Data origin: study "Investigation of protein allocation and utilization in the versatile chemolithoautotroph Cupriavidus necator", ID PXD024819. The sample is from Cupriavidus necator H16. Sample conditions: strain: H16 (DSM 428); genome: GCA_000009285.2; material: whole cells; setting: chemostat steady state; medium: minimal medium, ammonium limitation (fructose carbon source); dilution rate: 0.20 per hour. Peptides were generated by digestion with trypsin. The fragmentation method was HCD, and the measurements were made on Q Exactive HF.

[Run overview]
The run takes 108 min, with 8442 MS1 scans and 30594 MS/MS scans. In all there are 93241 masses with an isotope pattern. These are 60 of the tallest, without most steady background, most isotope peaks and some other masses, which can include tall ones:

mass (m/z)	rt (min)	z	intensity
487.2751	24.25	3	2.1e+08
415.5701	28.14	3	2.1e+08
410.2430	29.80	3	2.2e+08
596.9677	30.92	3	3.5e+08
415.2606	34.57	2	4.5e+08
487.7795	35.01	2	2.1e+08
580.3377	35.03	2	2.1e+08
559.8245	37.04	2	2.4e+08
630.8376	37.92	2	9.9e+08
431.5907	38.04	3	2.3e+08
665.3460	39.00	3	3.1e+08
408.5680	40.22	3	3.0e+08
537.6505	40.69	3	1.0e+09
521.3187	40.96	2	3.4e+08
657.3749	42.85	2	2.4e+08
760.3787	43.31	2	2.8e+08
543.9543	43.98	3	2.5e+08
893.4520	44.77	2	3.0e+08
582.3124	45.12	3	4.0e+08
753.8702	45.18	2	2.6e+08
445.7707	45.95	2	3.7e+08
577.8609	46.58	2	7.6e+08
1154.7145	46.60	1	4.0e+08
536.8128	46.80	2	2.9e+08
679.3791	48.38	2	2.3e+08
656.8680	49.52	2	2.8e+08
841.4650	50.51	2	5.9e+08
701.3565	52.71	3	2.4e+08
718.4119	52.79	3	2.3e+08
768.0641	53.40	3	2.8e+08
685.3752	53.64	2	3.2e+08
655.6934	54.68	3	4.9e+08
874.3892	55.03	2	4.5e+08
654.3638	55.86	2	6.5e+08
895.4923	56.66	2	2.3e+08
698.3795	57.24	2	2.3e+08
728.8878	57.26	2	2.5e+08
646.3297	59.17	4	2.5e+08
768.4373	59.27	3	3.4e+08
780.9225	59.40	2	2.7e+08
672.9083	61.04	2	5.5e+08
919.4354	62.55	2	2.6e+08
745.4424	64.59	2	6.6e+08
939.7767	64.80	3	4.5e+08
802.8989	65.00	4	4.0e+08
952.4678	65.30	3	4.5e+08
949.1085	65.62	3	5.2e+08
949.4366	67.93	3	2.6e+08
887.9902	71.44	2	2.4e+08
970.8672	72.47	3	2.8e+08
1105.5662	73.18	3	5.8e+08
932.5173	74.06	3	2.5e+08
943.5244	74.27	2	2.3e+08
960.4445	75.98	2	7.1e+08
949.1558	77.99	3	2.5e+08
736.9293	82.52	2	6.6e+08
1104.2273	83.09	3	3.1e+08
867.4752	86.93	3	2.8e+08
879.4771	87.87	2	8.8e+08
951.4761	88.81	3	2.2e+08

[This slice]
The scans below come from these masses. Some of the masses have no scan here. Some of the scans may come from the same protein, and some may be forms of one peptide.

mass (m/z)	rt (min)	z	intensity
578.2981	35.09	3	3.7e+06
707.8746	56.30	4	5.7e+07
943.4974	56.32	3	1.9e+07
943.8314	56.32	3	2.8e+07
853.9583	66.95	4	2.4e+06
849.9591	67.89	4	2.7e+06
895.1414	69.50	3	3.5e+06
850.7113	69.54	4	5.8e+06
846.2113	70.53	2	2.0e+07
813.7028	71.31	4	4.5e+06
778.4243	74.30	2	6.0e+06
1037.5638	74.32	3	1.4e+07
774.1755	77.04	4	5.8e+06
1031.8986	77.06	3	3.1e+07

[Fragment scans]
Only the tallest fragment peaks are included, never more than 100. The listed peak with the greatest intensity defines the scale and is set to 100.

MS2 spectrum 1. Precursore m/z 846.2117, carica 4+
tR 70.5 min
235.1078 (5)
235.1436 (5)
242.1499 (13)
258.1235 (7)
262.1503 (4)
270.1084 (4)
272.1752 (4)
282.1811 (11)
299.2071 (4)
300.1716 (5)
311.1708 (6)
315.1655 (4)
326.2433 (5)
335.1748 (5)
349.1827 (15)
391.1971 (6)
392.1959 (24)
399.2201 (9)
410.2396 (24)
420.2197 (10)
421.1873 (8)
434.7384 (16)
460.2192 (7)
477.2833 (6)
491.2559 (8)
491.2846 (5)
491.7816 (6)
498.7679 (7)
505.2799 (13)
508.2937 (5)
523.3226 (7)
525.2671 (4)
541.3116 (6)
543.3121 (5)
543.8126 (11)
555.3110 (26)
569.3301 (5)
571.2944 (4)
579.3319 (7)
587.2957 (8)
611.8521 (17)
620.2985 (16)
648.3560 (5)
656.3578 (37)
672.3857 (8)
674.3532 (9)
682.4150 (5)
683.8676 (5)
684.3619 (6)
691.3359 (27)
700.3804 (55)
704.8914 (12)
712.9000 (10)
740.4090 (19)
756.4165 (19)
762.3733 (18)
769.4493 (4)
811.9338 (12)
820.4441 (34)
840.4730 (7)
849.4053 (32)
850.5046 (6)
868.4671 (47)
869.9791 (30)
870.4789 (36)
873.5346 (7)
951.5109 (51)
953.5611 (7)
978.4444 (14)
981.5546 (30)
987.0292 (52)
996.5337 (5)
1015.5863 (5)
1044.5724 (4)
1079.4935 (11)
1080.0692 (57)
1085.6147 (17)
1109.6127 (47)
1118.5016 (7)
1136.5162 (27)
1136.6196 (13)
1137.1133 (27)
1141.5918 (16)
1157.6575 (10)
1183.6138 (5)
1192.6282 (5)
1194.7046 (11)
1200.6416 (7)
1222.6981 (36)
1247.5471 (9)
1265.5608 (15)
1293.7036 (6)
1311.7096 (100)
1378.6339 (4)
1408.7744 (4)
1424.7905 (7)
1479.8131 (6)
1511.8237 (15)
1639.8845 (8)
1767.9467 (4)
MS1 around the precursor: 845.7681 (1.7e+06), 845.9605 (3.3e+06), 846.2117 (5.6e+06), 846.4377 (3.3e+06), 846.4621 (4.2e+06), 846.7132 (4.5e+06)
Proposed sequence: MREGLLPALQLWAYVQSIPEPDRVIIGMGK picked at isotope +1, probability 99%
From: Amino acid aldolase or racemase (H16_B1211, Q0K1X3)
Fragment ions:
235.1078  int. AY
242.1499  int. LQ
258.1235  int. WA
272.1752  int. LW-CO
282.1811  int. LPA
300.1716  int. LW
315.1655  int. VQS
326.2433  int. VII
335.1748  y3
391.1971  int. YVQ
392.1959  y4
399.2201  b7 2+
410.2396  int. PALQ
421.1873  int. WAY
434.7384  b8 2+
491.2846  b9 2+
491.7816  b9 2+ isotope
505.2799  y5
523.3226  int. PALQL
541.3116  int. LQLW
543.3121  y10 2+
543.8126  y10 2+ isotope
555.3110  b10 2+
587.2957  b5
611.8521  b11 2+
656.3578  y12 2+
672.3857  a6
700.3804  b6
704.8914  b12 2+
712.9000  y13 2+
740.4090  b13 2+
756.4165  y14 2+
811.9338  y15-NH3 2+
820.4441  y15 2+
840.4730  a8
868.4671  b8
869.9791  y16 2+
870.4789  y16 2+ isotope
873.5346  y8
951.5109  y17 2+
953.5611  a9
981.5546  b9
987.0292  y18 2+
1080.0692  y19 2+
1085.6147  y10
1109.6127  b10
1136.6196  y20 2+
1137.1133  y20 2+ isotope
1194.7046  a11
1200.6416  y21 2+
1222.6981  b11
1293.7036  y12-H2O
1311.7096  y12
1408.7744  b12
1424.7905  y13
1479.8131  b13
1511.8237  y14
1639.8845  y15

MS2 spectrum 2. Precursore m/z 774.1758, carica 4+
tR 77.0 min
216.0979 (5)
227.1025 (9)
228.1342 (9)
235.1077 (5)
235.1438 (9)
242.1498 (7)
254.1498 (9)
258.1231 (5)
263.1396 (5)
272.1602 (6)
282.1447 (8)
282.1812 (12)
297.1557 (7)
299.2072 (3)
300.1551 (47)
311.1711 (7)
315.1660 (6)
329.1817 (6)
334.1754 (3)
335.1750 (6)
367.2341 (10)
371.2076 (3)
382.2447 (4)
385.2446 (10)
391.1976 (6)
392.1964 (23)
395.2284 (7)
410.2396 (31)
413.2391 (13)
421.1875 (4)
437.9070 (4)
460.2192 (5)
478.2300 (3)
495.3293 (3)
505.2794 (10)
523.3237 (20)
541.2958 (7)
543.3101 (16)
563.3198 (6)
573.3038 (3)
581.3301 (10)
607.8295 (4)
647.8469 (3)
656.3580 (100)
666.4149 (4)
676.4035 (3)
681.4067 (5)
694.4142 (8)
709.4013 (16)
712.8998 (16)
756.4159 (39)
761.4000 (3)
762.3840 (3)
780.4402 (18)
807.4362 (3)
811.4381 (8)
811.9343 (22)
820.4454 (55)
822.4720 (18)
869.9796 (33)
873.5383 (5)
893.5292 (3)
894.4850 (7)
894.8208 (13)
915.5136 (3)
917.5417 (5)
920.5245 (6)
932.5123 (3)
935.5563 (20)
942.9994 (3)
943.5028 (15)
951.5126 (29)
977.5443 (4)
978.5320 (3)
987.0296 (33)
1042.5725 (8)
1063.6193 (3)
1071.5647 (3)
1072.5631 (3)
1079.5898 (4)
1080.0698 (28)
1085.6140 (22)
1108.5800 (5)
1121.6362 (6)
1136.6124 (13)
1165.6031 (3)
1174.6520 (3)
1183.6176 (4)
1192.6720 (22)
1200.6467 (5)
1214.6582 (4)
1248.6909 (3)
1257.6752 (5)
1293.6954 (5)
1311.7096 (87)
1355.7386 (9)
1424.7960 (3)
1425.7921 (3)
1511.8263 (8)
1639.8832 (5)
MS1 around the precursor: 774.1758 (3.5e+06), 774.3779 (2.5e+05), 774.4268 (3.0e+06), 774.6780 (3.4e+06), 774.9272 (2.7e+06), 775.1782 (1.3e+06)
Proposed sequence: EGLLPALQLWAYVQSIPEPDRVIIGMGK, probability 99%
From: Amino acid aldolase or racemase (H16_B1211, Q0K1X3)
Fragment ions:
216.0979  int. QS
227.1025  int. PE
228.1342  int. VQ
235.1077  int. AY
235.1438  int. YV-CO
242.1498  int. LQ
258.1231  int. WA
263.1396  int. YV
272.1602  a3
282.1447  b3-H2O
282.1812  int. LPA
297.1557  int. VQS-H2O
300.1551  b3
311.1711  int. QSI-H2O
315.1660  int. VQS
329.1817  int. QSI
334.1754  int. AYV
335.1750  y3
371.2076  int. LWA
385.2446  a4
391.1976  int. YVQ
392.1964  y4
395.2284  b4-H2O
410.2396  int. PALQ
413.2391  b4
421.1875  int. WAY
437.9070  y12 3+
478.2300  int. YVQS
505.2794  y5
523.3237  int. PALQL
543.3101  y10 2+
563.3198  b6-H2O
581.3301  b6
607.8295  y11 2+
647.8469  y12-NH3 2+
656.3580  y12 2+
666.4149  a7
676.4035  b7-H2O
694.4142  b7
709.4013  int. PALQLW
712.8998  y13 2+
756.4159  y14 2+
811.4381  y15-H2O 2+
811.9343  y15-NH3 2+
820.4454  y15 2+
822.4720  b8
869.9796  y16 2+
873.5383  y8
894.4850  y24 3+
894.8208  y24 3+ isotope
917.5417  b9-H2O
935.5563  b9
942.9994  y17-NH3 2+
951.5126  y17 2+
987.0296  y18 2+
1071.5647  y19-NH3 2+
1080.0698  y19 2+
1085.6140  y10
1121.6362  b10
1136.6124  y20 2+
1174.6520  b11-H2O
1192.6720  b11
1200.6467  y21 2+
1214.6582  y11
1293.6954  y12-H2O
1311.7096  y12
1355.7386  b12
1424.7960  y13
1425.7921  y13 isotope
1511.8263  y14
1639.8832  y15

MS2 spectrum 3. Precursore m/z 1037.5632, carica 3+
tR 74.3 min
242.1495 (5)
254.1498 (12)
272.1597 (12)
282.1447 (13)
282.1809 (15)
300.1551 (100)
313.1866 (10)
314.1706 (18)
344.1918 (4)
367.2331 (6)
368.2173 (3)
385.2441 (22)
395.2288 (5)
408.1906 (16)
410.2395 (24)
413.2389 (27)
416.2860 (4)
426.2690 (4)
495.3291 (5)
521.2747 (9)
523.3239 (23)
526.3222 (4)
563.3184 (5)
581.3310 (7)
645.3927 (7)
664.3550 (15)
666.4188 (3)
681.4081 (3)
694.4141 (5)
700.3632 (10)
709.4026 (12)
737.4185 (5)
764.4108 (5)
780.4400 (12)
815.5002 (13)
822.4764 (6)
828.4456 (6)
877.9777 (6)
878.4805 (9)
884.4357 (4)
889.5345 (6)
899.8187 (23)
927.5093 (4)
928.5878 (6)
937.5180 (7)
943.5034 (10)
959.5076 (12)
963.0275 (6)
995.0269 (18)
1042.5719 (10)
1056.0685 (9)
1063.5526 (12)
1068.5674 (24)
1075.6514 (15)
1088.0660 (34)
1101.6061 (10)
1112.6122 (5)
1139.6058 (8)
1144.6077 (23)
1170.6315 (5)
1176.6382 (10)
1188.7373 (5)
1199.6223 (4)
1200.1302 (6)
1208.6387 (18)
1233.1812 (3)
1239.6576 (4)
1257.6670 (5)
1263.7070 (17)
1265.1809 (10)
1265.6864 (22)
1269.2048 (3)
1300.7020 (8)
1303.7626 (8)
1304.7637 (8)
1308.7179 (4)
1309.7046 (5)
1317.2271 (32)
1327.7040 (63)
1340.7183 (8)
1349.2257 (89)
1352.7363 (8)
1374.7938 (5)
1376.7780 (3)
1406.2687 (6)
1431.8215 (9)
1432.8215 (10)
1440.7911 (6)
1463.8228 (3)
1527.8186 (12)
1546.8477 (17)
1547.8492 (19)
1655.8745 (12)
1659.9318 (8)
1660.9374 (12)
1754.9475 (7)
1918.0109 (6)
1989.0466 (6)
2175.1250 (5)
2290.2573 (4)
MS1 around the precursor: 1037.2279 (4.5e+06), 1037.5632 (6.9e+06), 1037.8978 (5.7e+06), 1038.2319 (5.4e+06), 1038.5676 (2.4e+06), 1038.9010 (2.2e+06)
Proposed sequence: EGLLPALQLWAYVQSIPEPDRVIIGM[Oxidation]GK picked at isotope +1, probability 99%
From: Amino acid aldolase or racemase (H16_B1211, Q0K1X3)
Fragment ions:
242.1495  int. LQ
272.1597  a3
282.1447  b3-H2O
282.1809  int. LPA
300.1551  b3
313.1866  int. ALQ
344.1918  y4-CH4SO
385.2441  a4
395.2288  b4-H2O
408.1906  y4
410.2395  int. PALQ
413.2389  b4
426.2690  int. ALQL
521.2747  y5
523.3239  int. PALQL
563.3184  b6-H2O
581.3310  b6
664.3550  y12 2+
666.4188  a7
694.4141  b7
709.4026  int. PALQLW
764.4108  y14 2+
822.4764  b8
828.4456  y15 2+
877.9777  y16 2+
878.4805  y16 2+ isotope
889.5345  y8
927.5093  y17-CH4SO 2+
937.5180  y25 3+
959.5076  y17 2+
963.0275  y18-CH4SO 2+
995.0269  y18 2+
1056.0685  y19-CH4SO 2+
1088.0660  y19 2+
1101.6061  y10
1112.6122  y20-CH4SO 2+
1144.6077  y20 2+
1176.6382  y21-CH4SO 2+
1199.6223  y21-H2O 2+
1200.1302  y21-NH3 2+
1208.6387  y21 2+
1233.1812  y22-CH4SO 2+
1263.7070  y12-CH4SO
1265.1809  y22 2+
1265.6864  y22 2+ isotope
1300.7020  y23 2+
1309.7046  y12-H2O
1317.2271  y24-CH4SO 2+
1327.7040  y12
1340.7183  y24-NH3 2+
1349.2257  y24 2+
1440.7911  y13
1463.8228  y14-CH4SO
1527.8186  y14
1655.8745  y15
1754.9475  y16
1918.0109  y17
1989.0466  y18
2175.1250  y19

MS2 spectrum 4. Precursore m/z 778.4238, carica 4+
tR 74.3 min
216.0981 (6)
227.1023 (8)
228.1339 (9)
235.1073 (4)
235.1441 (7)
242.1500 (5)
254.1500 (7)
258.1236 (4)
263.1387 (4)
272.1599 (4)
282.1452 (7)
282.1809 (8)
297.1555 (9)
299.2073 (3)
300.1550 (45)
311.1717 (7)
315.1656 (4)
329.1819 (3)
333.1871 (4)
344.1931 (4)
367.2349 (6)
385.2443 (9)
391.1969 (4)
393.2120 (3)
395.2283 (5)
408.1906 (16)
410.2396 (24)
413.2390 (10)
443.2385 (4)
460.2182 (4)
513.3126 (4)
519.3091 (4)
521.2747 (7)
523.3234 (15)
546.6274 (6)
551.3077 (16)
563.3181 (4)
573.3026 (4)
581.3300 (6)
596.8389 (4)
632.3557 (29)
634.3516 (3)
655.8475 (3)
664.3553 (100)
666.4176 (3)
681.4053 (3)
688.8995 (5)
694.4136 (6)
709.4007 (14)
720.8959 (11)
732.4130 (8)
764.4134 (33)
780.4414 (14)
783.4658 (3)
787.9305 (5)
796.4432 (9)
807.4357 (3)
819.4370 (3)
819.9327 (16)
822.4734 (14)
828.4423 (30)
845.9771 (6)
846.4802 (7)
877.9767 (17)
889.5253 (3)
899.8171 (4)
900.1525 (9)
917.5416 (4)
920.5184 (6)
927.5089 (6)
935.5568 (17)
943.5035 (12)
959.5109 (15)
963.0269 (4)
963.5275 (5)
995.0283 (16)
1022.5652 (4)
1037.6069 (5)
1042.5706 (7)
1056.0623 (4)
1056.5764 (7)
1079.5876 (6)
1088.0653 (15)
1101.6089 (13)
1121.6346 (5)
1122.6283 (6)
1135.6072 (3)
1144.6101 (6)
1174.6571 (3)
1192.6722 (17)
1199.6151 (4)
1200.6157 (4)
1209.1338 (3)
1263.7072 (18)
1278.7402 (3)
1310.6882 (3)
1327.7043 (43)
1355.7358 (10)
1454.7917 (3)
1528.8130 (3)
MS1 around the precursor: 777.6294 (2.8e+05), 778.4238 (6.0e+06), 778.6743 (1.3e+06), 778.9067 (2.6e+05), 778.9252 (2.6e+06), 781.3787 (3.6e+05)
Proposed sequence: EGLLPALQLWAYVQSIPEPDRVIIGM[Oxidation]GK picked at isotope +1, probability 99%
From: Amino acid aldolase or racemase (H16_B1211, Q0K1X3)
Fragment ions:
216.0981  int. QS
227.1023  int. PE
228.1339  int. VQ
235.1073  int. AY
235.1441  int. YV-CO
242.1500  int. LQ
258.1236  int. WA
263.1387  int. YV
272.1599  a3
282.1452  b3-H2O
282.1809  int. LPA
297.1555  int. VQS-H2O
300.1550  b3
311.1717  int. QSI-H2O
315.1656  int. VQS
329.1819  int. QSI
344.1931  y4-CH4SO
385.2443  a4
391.1969  int. YVQ
395.2283  b4-H2O
408.1906  y4
410.2396  int. PALQ
413.2390  b4
443.2385  y12 3+
519.3091  y10-CH4SO 2+
521.2747  y5
523.3234  int. PALQL
551.3077  y10 2+
563.3181  b6-H2O
581.3300  b6
632.3557  y12-CH4SO 2+
655.8475  y12-NH3 2+
664.3553  y12 2+
666.4176  a7
688.8995  y13-CH4SO 2+
694.4136  b7
709.4007  int. PALQLW
720.8959  y13 2+
732.4130  y14-CH4SO 2+
764.4134  y14 2+
796.4432  y15-CH4SO 2+
819.4370  y15-H2O 2+
819.9327  y15-NH3 2+
822.4734  b8
828.4423  y15 2+
845.9771  y16-CH4SO 2+
846.4802  y16-CH4SO 2+ isotope
877.9767  y16 2+
889.5253  y8
899.8171  y24 3+
900.1525  y24 3+ isotope
917.5416  b9-H2O
927.5089  y17-CH4SO 2+
935.5568  b9
959.5109  y17 2+
963.0269  y18-CH4SO 2+
963.5275  y18-CH4SO 2+ isotope
995.0283  y18 2+
1037.6069  y10-CH4SO
1056.0623  y19-CH4SO 2+
1088.0653  y19 2+
1101.6089  y10
1121.6346  b10
1122.6283  b10 isotope
1135.6072  y20-H2O 2+
1144.6101  y20 2+
1174.6571  b11-H2O
1192.6722  b11
1263.7072  y12-CH4SO
1310.6882  y12-NH3
1327.7043  y12
1355.7358  b12
1454.7917  b13

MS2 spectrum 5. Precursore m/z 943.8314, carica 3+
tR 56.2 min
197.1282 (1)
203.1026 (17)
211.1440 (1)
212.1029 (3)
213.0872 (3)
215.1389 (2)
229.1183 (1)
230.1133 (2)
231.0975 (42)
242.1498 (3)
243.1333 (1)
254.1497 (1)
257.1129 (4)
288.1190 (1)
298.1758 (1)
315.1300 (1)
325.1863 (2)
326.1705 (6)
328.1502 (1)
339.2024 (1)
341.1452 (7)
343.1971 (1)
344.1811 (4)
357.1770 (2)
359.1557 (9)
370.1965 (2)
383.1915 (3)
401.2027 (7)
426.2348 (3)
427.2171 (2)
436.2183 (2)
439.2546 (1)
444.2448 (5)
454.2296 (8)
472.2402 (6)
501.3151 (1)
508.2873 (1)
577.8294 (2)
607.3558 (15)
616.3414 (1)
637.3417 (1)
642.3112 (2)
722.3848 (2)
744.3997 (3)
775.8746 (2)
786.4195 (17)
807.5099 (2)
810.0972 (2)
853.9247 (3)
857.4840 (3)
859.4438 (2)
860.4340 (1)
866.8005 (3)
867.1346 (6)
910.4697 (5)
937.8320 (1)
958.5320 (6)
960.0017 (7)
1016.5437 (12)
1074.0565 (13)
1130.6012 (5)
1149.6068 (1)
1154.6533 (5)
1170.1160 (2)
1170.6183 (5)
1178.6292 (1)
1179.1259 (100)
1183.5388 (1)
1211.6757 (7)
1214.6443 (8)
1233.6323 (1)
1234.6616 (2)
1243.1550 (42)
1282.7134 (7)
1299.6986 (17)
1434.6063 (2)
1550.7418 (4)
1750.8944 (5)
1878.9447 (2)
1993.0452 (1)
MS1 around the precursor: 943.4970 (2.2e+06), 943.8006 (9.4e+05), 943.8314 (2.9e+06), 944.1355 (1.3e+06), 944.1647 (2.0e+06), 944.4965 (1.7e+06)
Proposed sequence: TEIGAPIDIVLRPGC[Carbamidomethyl]YLTHDVGIYR picked at isotope +1, probability 99%
From: Amino acid aldolase or racemase (H16_B1211, Q0K1X3)
Fragment ions:
197.1282  int. LT-H2O
203.1026  a2
211.1440  int. PI
213.0872  b2-H2O
215.1389  int. LT
229.1183  int. ID
231.0975  b2
242.1498  int. IGA
243.1333  int. EI
326.1705  b3-H2O
339.2024  int. IGAP
344.1811  b3
383.1915  b4-H2O
401.2027  b4
439.2546  int. PIDI
444.2448  a5
454.2296  b5-H2O
472.2402  b5
508.2873  y4
607.3558  y5
722.3848  y6
775.8746  y13 2+
853.9247  y14 2+
859.4438  y7
866.8005  y23 3+
867.1346  y23 3+ isotope
910.4697  y15 2+
960.0017  y16 2+
1016.5437  y17 2+
1074.0565  y18 2+
1130.6012  y19 2+
1170.1160  y20-H2O 2+
1170.6183  y20-NH3 2+
1179.1259  y20 2+
1214.6443  y21 2+
1243.1550  y22 2+
1299.6986  y23 2+
1550.7418  y13

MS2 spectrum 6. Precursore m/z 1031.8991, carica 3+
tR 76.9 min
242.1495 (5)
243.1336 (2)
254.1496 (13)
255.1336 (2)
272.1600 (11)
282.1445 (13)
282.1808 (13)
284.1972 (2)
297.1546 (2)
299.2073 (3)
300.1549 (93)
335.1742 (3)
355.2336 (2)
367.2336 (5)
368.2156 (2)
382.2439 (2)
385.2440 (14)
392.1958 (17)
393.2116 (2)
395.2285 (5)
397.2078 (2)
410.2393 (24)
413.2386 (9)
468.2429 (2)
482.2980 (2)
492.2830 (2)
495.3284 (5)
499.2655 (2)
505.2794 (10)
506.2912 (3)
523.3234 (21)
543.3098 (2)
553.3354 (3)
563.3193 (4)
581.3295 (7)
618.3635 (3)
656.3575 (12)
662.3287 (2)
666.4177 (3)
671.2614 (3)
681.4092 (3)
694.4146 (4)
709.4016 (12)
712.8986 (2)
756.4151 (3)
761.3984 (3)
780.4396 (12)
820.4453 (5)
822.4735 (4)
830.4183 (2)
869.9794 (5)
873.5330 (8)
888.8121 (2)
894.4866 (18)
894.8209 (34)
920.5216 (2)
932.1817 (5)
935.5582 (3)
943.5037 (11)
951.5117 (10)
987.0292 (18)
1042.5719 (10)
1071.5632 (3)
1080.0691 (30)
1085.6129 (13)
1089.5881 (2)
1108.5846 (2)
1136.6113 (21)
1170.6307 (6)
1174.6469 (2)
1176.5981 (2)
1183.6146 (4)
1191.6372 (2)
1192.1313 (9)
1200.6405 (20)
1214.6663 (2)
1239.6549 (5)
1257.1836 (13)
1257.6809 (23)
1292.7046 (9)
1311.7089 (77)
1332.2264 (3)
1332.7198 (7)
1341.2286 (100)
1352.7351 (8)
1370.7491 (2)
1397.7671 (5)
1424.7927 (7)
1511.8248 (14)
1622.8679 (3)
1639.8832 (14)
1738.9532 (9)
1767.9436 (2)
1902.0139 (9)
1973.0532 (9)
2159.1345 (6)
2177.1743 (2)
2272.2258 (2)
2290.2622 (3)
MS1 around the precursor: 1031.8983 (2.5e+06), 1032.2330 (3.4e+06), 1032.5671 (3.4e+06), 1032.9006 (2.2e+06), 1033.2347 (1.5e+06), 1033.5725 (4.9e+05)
Same neutral mass as scan 2, in a different charge state and at about the same time. The peaks in common include that scan's y15, y15 2+, y16 2+, y17 2+, y18 2+, y19 2+, y20 2+ and y21 2+.
Proposed sequence: EGLLPALQLWAYVQSIPEPDRVIIGMGK, probability 99%
From: Amino acid aldolase or racemase (H16_B1211, Q0K1X3)
Fragment ions:
242.1495  int. LQ
272.1600  a3
282.1445  b3-H2O
282.1808  int. LPA
284.1972  int. GLL
300.1549  b3
335.1742  y3
355.2336  int. LQL
385.2440  a4
392.1958  y4
395.2285  b4-H2O
410.2393  int. PALQ
413.2386  b4
492.2830  b5-H2O
499.2655  int. QLWA
505.2794  y5
523.3234  int. PALQL
543.3098  y10 2+
553.3354  a6
563.3193  b6-H2O
581.3295  b6
618.3635  y6
656.3575  y12 2+
666.4177  a7
694.4146  b7
709.4016  int. PALQLW
712.8986  y13 2+
756.4151  y14 2+
820.4453  y15 2+
822.4735  b8
869.9794  y16 2+
873.5330  y8
932.1817  y25 3+
935.5582  b9
951.5117  y17 2+
987.0292  y18 2+
1071.5632  y19-NH3 2+
1080.0691  y19 2+
1085.6129  y10
1136.6113  y20 2+
1191.6372  y21-H2O 2+
1192.1313  y21-NH3 2+
1200.6405  y21 2+
1214.6663  y11
1257.1836  y22 2+
1257.6809  y22 2+ isotope
1292.7046  y23 2+
1311.7089  y12
1332.2264  y24-H2O 2+
1332.7198  y24-NH3 2+
1341.2286  y24 2+
1397.7671  y25 2+
1424.7927  y13
1511.8248  y14
1622.8679  y15-NH3
1639.8832  y15
1738.9532  y16
1902.0139  y17
1973.0532  y18
2159.1345  y19
2272.2258  y20

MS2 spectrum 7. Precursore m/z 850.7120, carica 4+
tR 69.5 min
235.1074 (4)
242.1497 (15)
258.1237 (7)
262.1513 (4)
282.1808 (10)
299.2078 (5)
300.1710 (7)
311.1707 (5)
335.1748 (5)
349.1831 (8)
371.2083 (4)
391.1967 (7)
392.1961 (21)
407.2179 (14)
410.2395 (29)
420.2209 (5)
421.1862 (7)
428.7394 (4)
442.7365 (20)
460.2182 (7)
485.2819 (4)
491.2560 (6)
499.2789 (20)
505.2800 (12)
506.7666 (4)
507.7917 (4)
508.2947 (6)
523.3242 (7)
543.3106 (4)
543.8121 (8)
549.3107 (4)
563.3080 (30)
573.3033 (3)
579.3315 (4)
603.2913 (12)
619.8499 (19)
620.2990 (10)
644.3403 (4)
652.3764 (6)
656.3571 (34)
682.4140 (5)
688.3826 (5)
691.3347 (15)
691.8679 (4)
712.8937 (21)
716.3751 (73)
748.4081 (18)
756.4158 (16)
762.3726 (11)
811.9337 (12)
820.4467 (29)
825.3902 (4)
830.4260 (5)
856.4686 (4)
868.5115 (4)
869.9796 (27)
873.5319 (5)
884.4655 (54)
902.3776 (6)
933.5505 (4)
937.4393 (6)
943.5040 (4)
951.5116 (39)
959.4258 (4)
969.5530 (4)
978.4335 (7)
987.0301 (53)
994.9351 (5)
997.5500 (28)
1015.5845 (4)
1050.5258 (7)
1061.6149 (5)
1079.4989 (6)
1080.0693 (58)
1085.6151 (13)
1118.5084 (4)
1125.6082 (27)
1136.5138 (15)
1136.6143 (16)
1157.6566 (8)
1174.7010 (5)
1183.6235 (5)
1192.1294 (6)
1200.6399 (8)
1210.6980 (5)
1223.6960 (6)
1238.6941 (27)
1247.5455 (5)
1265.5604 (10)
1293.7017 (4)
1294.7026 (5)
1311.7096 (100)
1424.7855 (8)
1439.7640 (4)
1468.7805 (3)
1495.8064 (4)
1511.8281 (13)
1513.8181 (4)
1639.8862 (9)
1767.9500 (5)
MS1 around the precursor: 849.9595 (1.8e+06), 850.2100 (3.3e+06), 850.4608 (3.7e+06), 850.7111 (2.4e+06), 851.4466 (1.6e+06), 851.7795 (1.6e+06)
Proposed sequence: M[Oxidation]REGLLPALQLWAYVQSIPEPDRVIIGMGK picked at isotope +3, probability 99%
From: Amino acid aldolase or racemase (H16_B1211, Q0K1X3)
Fragment ions:
235.1074  int. AY
242.1497  int. LQ
258.1237  int. WA
282.1808  int. LPA
300.1710  int. LW
335.1748  y3
371.2083  int. LWA
391.1967  int. YVQ
392.1961  y4
407.2179  b7 2+
410.2395  int. PALQ
421.1862  int. WAY
442.7365  b8 2+
499.2789  b9 2+
505.2800  y5
523.3242  int. PALQL
543.3106  y10 2+
543.8121  y10 2+ isotope
563.3080  b10 2+
603.2913  b5
619.8499  b11 2+
652.3764  b6-CH4SO
656.3571  y12 2+
688.3826  a6
712.8937  b12 2+
716.3751  b6
748.4081  b13 2+
756.4158  y14 2+
811.9337  y15-NH3 2+
820.4467  y15 2+
856.4686  a8
869.9796  y16 2+
873.5319  y8
884.4655  b8
933.5505  b9-CH4SO
943.5040  b16 2+
951.5116  y17 2+
969.5530  a9
997.5500  b9
1061.6149  b10-CH4SO
1080.0693  y19 2+
1085.6151  y10
1125.6082  b10
1136.6143  y20 2+
1174.7010  b11-CH4SO
1192.1294  y21-NH3 2+
1200.6399  y21 2+
1210.6980  a11
1238.6941  b11
1293.7017  y12-H2O
1294.7026  y12-H2O isotope
1311.7096  y12
1495.8064  b13
1511.8281  y14
1639.8862  y15

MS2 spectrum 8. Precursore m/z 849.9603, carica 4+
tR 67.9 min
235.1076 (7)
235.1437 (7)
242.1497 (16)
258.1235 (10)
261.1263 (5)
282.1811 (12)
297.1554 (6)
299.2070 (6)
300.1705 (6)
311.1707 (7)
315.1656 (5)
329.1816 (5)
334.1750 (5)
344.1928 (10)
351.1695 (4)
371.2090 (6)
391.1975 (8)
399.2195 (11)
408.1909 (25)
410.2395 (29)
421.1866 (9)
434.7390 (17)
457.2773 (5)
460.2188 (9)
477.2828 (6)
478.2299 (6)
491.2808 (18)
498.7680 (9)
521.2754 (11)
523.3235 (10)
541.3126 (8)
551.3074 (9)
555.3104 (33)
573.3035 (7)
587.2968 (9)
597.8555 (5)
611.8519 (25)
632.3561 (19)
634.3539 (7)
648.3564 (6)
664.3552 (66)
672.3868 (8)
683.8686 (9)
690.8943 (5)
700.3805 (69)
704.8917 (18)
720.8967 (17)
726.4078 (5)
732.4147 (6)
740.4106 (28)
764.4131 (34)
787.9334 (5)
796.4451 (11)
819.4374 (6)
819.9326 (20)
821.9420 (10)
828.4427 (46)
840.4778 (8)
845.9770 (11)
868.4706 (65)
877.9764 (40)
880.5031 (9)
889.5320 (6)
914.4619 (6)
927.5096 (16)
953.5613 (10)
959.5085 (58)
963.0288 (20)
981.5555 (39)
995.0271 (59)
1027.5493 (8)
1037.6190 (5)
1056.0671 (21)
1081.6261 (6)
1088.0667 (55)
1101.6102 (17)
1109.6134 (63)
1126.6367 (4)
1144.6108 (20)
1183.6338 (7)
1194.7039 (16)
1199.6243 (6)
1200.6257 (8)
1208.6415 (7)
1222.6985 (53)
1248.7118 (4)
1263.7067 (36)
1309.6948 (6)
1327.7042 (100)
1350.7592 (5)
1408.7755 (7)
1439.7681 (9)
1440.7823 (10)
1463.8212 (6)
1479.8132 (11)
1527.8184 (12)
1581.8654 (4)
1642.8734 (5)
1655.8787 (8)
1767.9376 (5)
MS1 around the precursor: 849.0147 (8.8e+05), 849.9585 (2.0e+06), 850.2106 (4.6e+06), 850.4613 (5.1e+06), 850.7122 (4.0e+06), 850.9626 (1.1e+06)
Proposed sequence: MREGLLPALQLWAYVQSIPEPDRVIIGM[Oxidation]GK, probability 99%
From: Amino acid aldolase or racemase (H16_B1211, Q0K1X3)
Fragment ions:
235.1076  int. AY
242.1497  int. LQ
258.1235  int. WA
282.1811  int. LPA
297.1554  int. VQS-H2O
300.1705  int. LW
311.1707  int. QSI-H2O
315.1656  int. VQS
329.1816  int. QSI
334.1750  int. AYV
344.1928  y4-CH4SO
351.1695  y3
371.2090  int. LWA
391.1975  int. YVQ
399.2195  b7 2+
408.1909  y4
410.2395  int. PALQ
421.1866  int. WAY
434.7390  b8 2+
457.2773  y5-CH4SO
478.2299  int. YVQS
491.2808  b9 2+
521.2754  y5
523.3235  int. PALQL
541.3126  int. LQLW
551.3074  y10 2+
555.3104  b10 2+
587.2968  b5
611.8519  b11 2+
632.3561  y12-CH4SO 2+
634.3539  y6
664.3552  y12 2+
672.3868  a6
700.3805  b6
704.8917  b12 2+
720.8967  y13 2+
732.4147  y14-CH4SO 2+
740.4106  b13 2+
764.4131  y14 2+
796.4451  y15-CH4SO 2+
819.4374  y15-H2O 2+
819.9326  y15-NH3 2+
821.9420  b14 2+
828.4427  y15 2+
840.4778  a8
845.9770  y16-CH4SO 2+
868.4706  b8
877.9764  y16 2+
889.5320  y8
927.5096  y17-CH4SO 2+
953.5613  a9
959.5085  y17 2+
963.0288  y18-CH4SO 2+
981.5555  b9
995.0271  y18 2+
1056.0671  y19-CH4SO 2+
1088.0667  y19 2+
1101.6102  y10
1109.6134  b10
1144.6108  y20 2+
1194.7039  a11
1199.6243  y21-H2O 2+
1208.6415  y21 2+
1222.6985  b11
1263.7067  y12-CH4SO
1309.6948  y12-H2O
1327.7042  y12
1408.7755  b12
1440.7823  y13
1463.8212  y14-CH4SO
1479.8132  b13
1527.8184  y14
1642.8734  b14
1655.8787  y15

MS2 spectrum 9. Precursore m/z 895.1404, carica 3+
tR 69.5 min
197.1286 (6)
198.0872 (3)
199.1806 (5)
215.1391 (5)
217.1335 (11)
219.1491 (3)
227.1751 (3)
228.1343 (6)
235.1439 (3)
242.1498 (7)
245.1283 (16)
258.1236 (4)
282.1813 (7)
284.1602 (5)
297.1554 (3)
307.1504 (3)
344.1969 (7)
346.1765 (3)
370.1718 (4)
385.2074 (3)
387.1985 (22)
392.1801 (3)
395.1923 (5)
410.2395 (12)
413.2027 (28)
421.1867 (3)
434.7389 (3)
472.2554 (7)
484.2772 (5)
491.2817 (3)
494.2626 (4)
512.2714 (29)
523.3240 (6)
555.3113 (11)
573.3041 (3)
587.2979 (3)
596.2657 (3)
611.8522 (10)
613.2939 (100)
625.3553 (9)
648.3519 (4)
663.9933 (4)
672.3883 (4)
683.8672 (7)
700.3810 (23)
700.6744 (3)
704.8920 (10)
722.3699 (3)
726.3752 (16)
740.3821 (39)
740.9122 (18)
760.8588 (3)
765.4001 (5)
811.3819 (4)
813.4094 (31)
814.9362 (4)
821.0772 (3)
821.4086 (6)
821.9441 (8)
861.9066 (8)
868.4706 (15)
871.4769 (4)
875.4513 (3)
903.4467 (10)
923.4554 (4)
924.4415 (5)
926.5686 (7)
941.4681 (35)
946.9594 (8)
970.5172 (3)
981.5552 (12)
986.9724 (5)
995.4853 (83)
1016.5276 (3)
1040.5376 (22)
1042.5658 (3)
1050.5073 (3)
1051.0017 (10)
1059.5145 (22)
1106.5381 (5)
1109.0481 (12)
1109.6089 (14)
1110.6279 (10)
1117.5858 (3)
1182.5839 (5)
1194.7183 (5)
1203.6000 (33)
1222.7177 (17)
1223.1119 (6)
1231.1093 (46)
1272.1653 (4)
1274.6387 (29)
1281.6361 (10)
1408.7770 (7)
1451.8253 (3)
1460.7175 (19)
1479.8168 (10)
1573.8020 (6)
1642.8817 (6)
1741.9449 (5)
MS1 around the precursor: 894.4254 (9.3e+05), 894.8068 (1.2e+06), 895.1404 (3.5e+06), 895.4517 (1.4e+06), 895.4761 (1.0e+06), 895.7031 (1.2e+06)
Proposed sequence: MREGLLPALQLWAYVQSIPEPDR picked at isotope +1, probability 99%
From: Amino acid aldolase or racemase (H16_B1211, Q0K1X3)
Fragment ions:
199.1806  int. LL-CO
227.1751  int. LL
228.1343  int. VQ
242.1498  int. LQ
258.1236  int. WA
282.1813  int. LPA
307.1504  y5 2+
370.1718  y3-NH3
387.1985  y3
410.2395  int. PALQ
421.1867  int. WAY
434.7389  b8 2+
491.2817  b9 2+
523.3240  int. PALQL
555.3113  b10 2+
587.2979  b5
596.2657  y5-NH3
611.8522  b11 2+
613.2939  y5
672.3883  a6
700.3810  b6
704.8920  b12 2+
726.3752  y6
813.4094  y7
821.9441  b14 2+
868.4706  b8
871.4769  b15 2+
923.4554  y8-H2O
924.4415  y8-NH3
941.4681  y8
970.5172  b17-NH3 2+
981.5552  b9
1040.5376  y9
1109.6089  b10
1203.6000  y10
1274.6387  y11
1408.7770  b12
1451.8253  a13
1460.7175  y12
1479.8168  b13
1573.8020  y13
1642.8817  b14
1741.9449  b15

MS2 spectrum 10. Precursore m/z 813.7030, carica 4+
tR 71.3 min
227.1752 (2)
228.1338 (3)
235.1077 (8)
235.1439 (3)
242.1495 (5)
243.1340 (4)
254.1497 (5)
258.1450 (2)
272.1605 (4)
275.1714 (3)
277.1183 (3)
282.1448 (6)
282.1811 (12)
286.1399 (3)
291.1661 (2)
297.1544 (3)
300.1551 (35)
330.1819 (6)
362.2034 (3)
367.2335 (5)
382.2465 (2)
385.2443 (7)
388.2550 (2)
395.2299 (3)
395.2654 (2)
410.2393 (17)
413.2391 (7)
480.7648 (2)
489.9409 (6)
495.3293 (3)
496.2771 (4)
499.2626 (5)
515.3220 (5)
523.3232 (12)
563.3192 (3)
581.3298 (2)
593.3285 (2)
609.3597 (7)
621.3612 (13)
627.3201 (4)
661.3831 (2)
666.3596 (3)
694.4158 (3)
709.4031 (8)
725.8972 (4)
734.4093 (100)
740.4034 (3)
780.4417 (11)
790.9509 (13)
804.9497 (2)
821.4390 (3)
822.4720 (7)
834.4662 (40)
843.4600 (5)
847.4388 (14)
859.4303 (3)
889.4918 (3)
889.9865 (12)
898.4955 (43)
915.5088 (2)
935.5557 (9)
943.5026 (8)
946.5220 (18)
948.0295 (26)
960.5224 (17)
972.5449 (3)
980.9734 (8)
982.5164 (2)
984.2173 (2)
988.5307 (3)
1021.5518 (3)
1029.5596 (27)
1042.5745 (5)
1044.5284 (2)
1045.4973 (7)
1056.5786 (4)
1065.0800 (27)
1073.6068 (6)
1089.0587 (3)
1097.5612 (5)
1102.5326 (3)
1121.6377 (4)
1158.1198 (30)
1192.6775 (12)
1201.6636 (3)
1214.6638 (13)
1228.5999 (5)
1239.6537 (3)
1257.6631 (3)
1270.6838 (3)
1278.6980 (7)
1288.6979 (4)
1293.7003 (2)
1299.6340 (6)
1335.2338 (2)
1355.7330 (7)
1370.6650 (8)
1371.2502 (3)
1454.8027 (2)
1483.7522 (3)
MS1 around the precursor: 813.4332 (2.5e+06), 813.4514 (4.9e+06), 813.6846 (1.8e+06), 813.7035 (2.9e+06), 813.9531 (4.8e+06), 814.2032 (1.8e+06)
Proposed sequence: EGLLPALQLWAYVQSIPEPDRVIIGMGKR picked at isotope +2, probability 99%
From: Amino acid aldolase or racemase (H16_B1211, Q0K1X3)
Fragment ions:
227.1752  int. LL
228.1338  int. VQ
235.1077  int. AY
242.1495  int. LQ
272.1605  a3
282.1448  b3-H2O
282.1811  int. LPA
300.1551  b3
385.2443  a4
395.2299  b4-H2O
395.2654  int. LLPA
410.2393  int. PALQ
413.2391  b4
489.9409  y13 3+
499.2626  int. QLWA
515.3220  y9 2+
523.3232  int. PALQL
563.3192  b6-H2O
581.3298  b6
621.3612  y11 2+
661.3831  y6
694.4158  b7
709.4031  int. PALQLW
725.8972  y13-NH3 2+
734.4093  y13 2+
790.9509  y14 2+
822.4720  b8
834.4662  y15 2+
889.4918  y16-H2O 2+
889.9865  y16-NH3 2+
898.4955  y16 2+
935.5557  b9
946.5220  y25 3+
948.0295  y17 2+
984.2173  y26 3+
1029.5596  y18 2+
1065.0800  y19 2+
1121.6377  b10
1158.1198  y20 2+
1192.6775  b11
1214.6638  y21 2+
1278.6980  y22 2+
1335.2338  y23 2+
1355.7330  b12
1371.2502  b25-H2O 2+
1454.8027  b13

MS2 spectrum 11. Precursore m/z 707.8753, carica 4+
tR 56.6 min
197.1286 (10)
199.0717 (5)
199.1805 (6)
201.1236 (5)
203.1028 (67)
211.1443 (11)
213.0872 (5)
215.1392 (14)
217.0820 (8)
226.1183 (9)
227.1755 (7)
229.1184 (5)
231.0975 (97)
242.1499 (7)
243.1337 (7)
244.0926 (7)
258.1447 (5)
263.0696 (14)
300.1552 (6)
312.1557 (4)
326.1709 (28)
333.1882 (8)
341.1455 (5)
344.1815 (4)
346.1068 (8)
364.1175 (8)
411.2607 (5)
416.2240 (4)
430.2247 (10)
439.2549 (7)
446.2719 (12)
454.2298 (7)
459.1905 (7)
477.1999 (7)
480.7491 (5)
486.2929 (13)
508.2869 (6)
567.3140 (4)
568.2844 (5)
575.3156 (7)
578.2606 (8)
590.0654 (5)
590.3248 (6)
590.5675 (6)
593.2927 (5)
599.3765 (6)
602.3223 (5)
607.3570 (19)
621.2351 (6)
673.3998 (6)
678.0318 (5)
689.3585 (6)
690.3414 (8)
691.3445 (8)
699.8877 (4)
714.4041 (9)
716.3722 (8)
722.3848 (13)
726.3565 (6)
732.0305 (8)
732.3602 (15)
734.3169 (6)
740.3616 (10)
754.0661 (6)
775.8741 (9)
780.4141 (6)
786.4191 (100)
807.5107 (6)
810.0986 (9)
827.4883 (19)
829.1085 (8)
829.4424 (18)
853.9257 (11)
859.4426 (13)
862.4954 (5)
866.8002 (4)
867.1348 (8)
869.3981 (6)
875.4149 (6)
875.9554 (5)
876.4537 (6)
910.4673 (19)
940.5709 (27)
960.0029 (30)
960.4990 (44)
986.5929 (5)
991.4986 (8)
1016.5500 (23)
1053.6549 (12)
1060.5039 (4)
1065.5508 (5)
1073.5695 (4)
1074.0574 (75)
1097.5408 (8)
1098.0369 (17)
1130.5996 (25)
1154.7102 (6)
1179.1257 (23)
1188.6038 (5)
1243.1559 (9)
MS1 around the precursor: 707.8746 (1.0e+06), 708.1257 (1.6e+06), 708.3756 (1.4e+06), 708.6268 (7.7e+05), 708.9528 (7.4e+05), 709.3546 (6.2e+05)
Proposed sequence: TEIGAPIDIVLRPGC[Carbamidomethyl]YLTHDVGIYR, probability 99%
From: Amino acid aldolase or racemase (H16_B1211, Q0K1X3)
Fragment ions:
197.1286  int. LT-H2O
201.1236  int. ID-CO
203.1028  a2
211.1443  int. PI
213.0872  b2-H2O
215.1392  int. LT
226.1183  int. GAP
229.1184  int. ID
231.0975  b2
242.1499  int. IGA
243.1337  int. EI
300.1552  int. EIG
326.1709  b3-H2O
344.1815  b3
430.2247  y7 2+
439.2549  int. PIDI
454.2298  b5-H2O
480.7491  y8 2+
508.2869  y4
590.3248  y5-NH3
607.3570  y5
678.0318  y17 3+
716.3722  y18 3+
722.3848  y6
754.0661  y19 3+
775.8741  y13 2+
786.4191  y20 3+
810.0986  y21 3+
829.1085  y22 3+
829.4424  y22 3+ isotope
853.9257  y14 2+
859.4426  y7
866.8002  y23 3+
867.1348  y23 3+ isotope
910.4673  y15 2+
960.0029  y16 2+
960.4990  y8
1016.5500  y17 2+
1065.5508  y18-NH3 2+
1073.5695  y9
1074.0574  y18 2+
1130.5996  y19 2+
1179.1257  y20 2+
1243.1559  y22 2+

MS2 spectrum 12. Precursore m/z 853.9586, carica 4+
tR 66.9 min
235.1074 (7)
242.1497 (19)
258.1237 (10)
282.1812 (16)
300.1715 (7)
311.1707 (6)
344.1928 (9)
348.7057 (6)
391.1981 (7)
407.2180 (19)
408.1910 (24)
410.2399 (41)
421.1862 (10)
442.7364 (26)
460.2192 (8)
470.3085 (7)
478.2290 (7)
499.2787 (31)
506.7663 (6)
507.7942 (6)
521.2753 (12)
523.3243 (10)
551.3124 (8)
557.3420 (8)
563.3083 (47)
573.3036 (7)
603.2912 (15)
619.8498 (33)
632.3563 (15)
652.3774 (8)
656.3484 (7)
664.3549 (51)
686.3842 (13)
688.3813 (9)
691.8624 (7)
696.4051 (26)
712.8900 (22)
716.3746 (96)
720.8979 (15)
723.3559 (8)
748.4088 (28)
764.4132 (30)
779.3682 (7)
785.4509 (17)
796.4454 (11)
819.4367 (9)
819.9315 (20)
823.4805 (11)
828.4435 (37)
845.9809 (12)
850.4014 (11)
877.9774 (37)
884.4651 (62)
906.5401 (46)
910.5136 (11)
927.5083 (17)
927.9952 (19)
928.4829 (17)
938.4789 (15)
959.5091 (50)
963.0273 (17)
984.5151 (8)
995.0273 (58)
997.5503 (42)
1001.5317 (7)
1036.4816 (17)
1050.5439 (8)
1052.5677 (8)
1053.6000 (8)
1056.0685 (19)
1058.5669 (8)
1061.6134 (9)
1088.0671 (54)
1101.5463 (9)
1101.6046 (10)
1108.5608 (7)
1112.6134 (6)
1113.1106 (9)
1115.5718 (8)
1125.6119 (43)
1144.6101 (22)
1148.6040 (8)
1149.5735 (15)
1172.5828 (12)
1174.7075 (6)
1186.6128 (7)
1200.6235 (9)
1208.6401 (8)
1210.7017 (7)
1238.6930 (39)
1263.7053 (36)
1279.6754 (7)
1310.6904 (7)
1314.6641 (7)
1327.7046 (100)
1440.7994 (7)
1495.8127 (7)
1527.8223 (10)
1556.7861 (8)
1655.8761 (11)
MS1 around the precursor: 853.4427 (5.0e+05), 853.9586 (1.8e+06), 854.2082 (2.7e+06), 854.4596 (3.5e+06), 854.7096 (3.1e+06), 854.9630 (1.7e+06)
Compared with scan 8, this peptide measures about 15.99 Da heavier. The peaks in common include scan 8's y15, y15 2+, y16 2+, y17 2+, y18 2+, y19 2+, y20 2+ and y21 2+. Moved by the same mass, divided by the ion's charge: scan 8's b5 to 603.2912, b6 to 716.3746, b7 2+ to 407.2180, b8 to 884.4651, b8 2+ to 442.7364.
Proposed sequence: M[Oxidation]REGLLPALQLWAYVQSIPEPDRVIIGM[Oxidation]GK, probability 99%
From: Amino acid aldolase or racemase (H16_B1211, Q0K1X3)
Fragment ions:
235.1074  int. AY
242.1497  int. LQ
258.1237  int. WA
282.1812  int. LPA
300.1715  int. LW
344.1928  y4-CH4SO
391.1981  int. YVQ
407.2180  b7 2+
408.1910  y4
410.2399  int. PALQ
421.1862  int. WAY
442.7364  b8 2+
478.2290  int. YVQS
499.2787  b9 2+
521.2753  y5
523.3243  int. PALQL
551.3124  y10 2+
563.3083  b10 2+
603.2912  b5
619.8498  b11 2+
632.3563  y12-CH4SO 2+
652.3774  b6-CH4SO
664.3549  y12 2+
688.3813  a6
712.8900  b12 2+
716.3746  b6
720.8979  y13 2+
748.4088  b13 2+
764.4132  y14 2+
796.4454  y15-CH4SO 2+
819.4367  y15-H2O 2+
819.9315  y15-NH3 2+
828.4435  y15 2+
845.9809  y16-CH4SO 2+
877.9774  y16 2+
884.4651  b8
927.5083  y17-CH4SO 2+
959.5091  y17 2+
963.0273  y18-CH4SO 2+
995.0273  y18 2+
997.5503  b9
1056.0685  y19-CH4SO 2+
1061.6134  b10-CH4SO
1088.0671  y19 2+
1101.6046  y10
1112.6134  y20-CH4SO 2+
1113.1106  y20-CH4SO 2+ isotope
1125.6119  b10
1144.6101  y20 2+
1208.6401  y21 2+
1210.7017  a11
1238.6930  b11
1263.7053  y12-CH4SO
1327.7046  y12
1440.7994  y13
1495.8127  b13
1527.8223  y14
1655.8761  y15
Likely also present: DKEPVVVAMGIGNVLWADEGFGVR, 3+, precursor 853.44. Ions: y7 779.3682, y8 850.4014, y9 1036.4816, y10 1149.5735

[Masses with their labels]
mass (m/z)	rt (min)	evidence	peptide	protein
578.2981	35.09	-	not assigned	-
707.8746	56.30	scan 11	TEIGAPIDIVLRPGC[Carbamidomethyl]YLTHDVGIYR	Amino acid aldolase or racemase (Q0K1X3)
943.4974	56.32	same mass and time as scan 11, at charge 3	TEIGAPIDIVLRPGC[Carbamidomethyl]YLTHDVGIYR	Amino acid aldolase or racemase (Q0K1X3)
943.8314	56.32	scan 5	TEIGAPIDIVLRPGC[Carbamidomethyl]YLTHDVGIYR picked at isotope +1	Amino acid aldolase or racemase (Q0K1X3)
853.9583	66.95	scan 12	M[Oxidation]REGLLPALQLWAYVQSIPEPDRVIIGM[Oxidation]GK	Amino acid aldolase or racemase (Q0K1X3)
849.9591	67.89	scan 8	MREGLLPALQLWAYVQSIPEPDRVIIGM[Oxidation]GK	Amino acid aldolase or racemase (Q0K1X3)
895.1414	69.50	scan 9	MREGLLPALQLWAYVQSIPEPDR picked at isotope +1	Amino acid aldolase or racemase (Q0K1X3)
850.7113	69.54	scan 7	M[Oxidation]REGLLPALQLWAYVQSIPEPDRVIIGMGK picked at isotope +3	Amino acid aldolase or racemase (Q0K1X3)
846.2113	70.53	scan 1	MREGLLPALQLWAYVQSIPEPDRVIIGMGK picked at isotope +1	Amino acid aldolase or racemase (Q0K1X3)
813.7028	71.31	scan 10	EGLLPALQLWAYVQSIPEPDRVIIGMGKR picked at isotope +2	Amino acid aldolase or racemase (Q0K1X3)
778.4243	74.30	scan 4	EGLLPALQLWAYVQSIPEPDRVIIGM[Oxidation]GK picked at isotope +1	Amino acid aldolase or racemase (Q0K1X3)
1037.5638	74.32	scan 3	EGLLPALQLWAYVQSIPEPDRVIIGM[Oxidation]GK picked at isotope +1	Amino acid aldolase or racemase (Q0K1X3)
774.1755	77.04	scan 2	EGLLPALQLWAYVQSIPEPDRVIIGMGK	Amino acid aldolase or racemase (Q0K1X3)
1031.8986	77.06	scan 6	EGLLPALQLWAYVQSIPEPDRVIIGMGK	Amino acid aldolase or racemase (Q0K1X3)

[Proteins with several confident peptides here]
- Scans 1, 2, 3, 4, 5, 6, 7, 8, 9, 10, 11 and 12: 5 peptides of Amino acid aldolase or racemase (H16_B1211, Q0K1X3). These scans cover residues 263-287 and 303-333 of its 422 residues.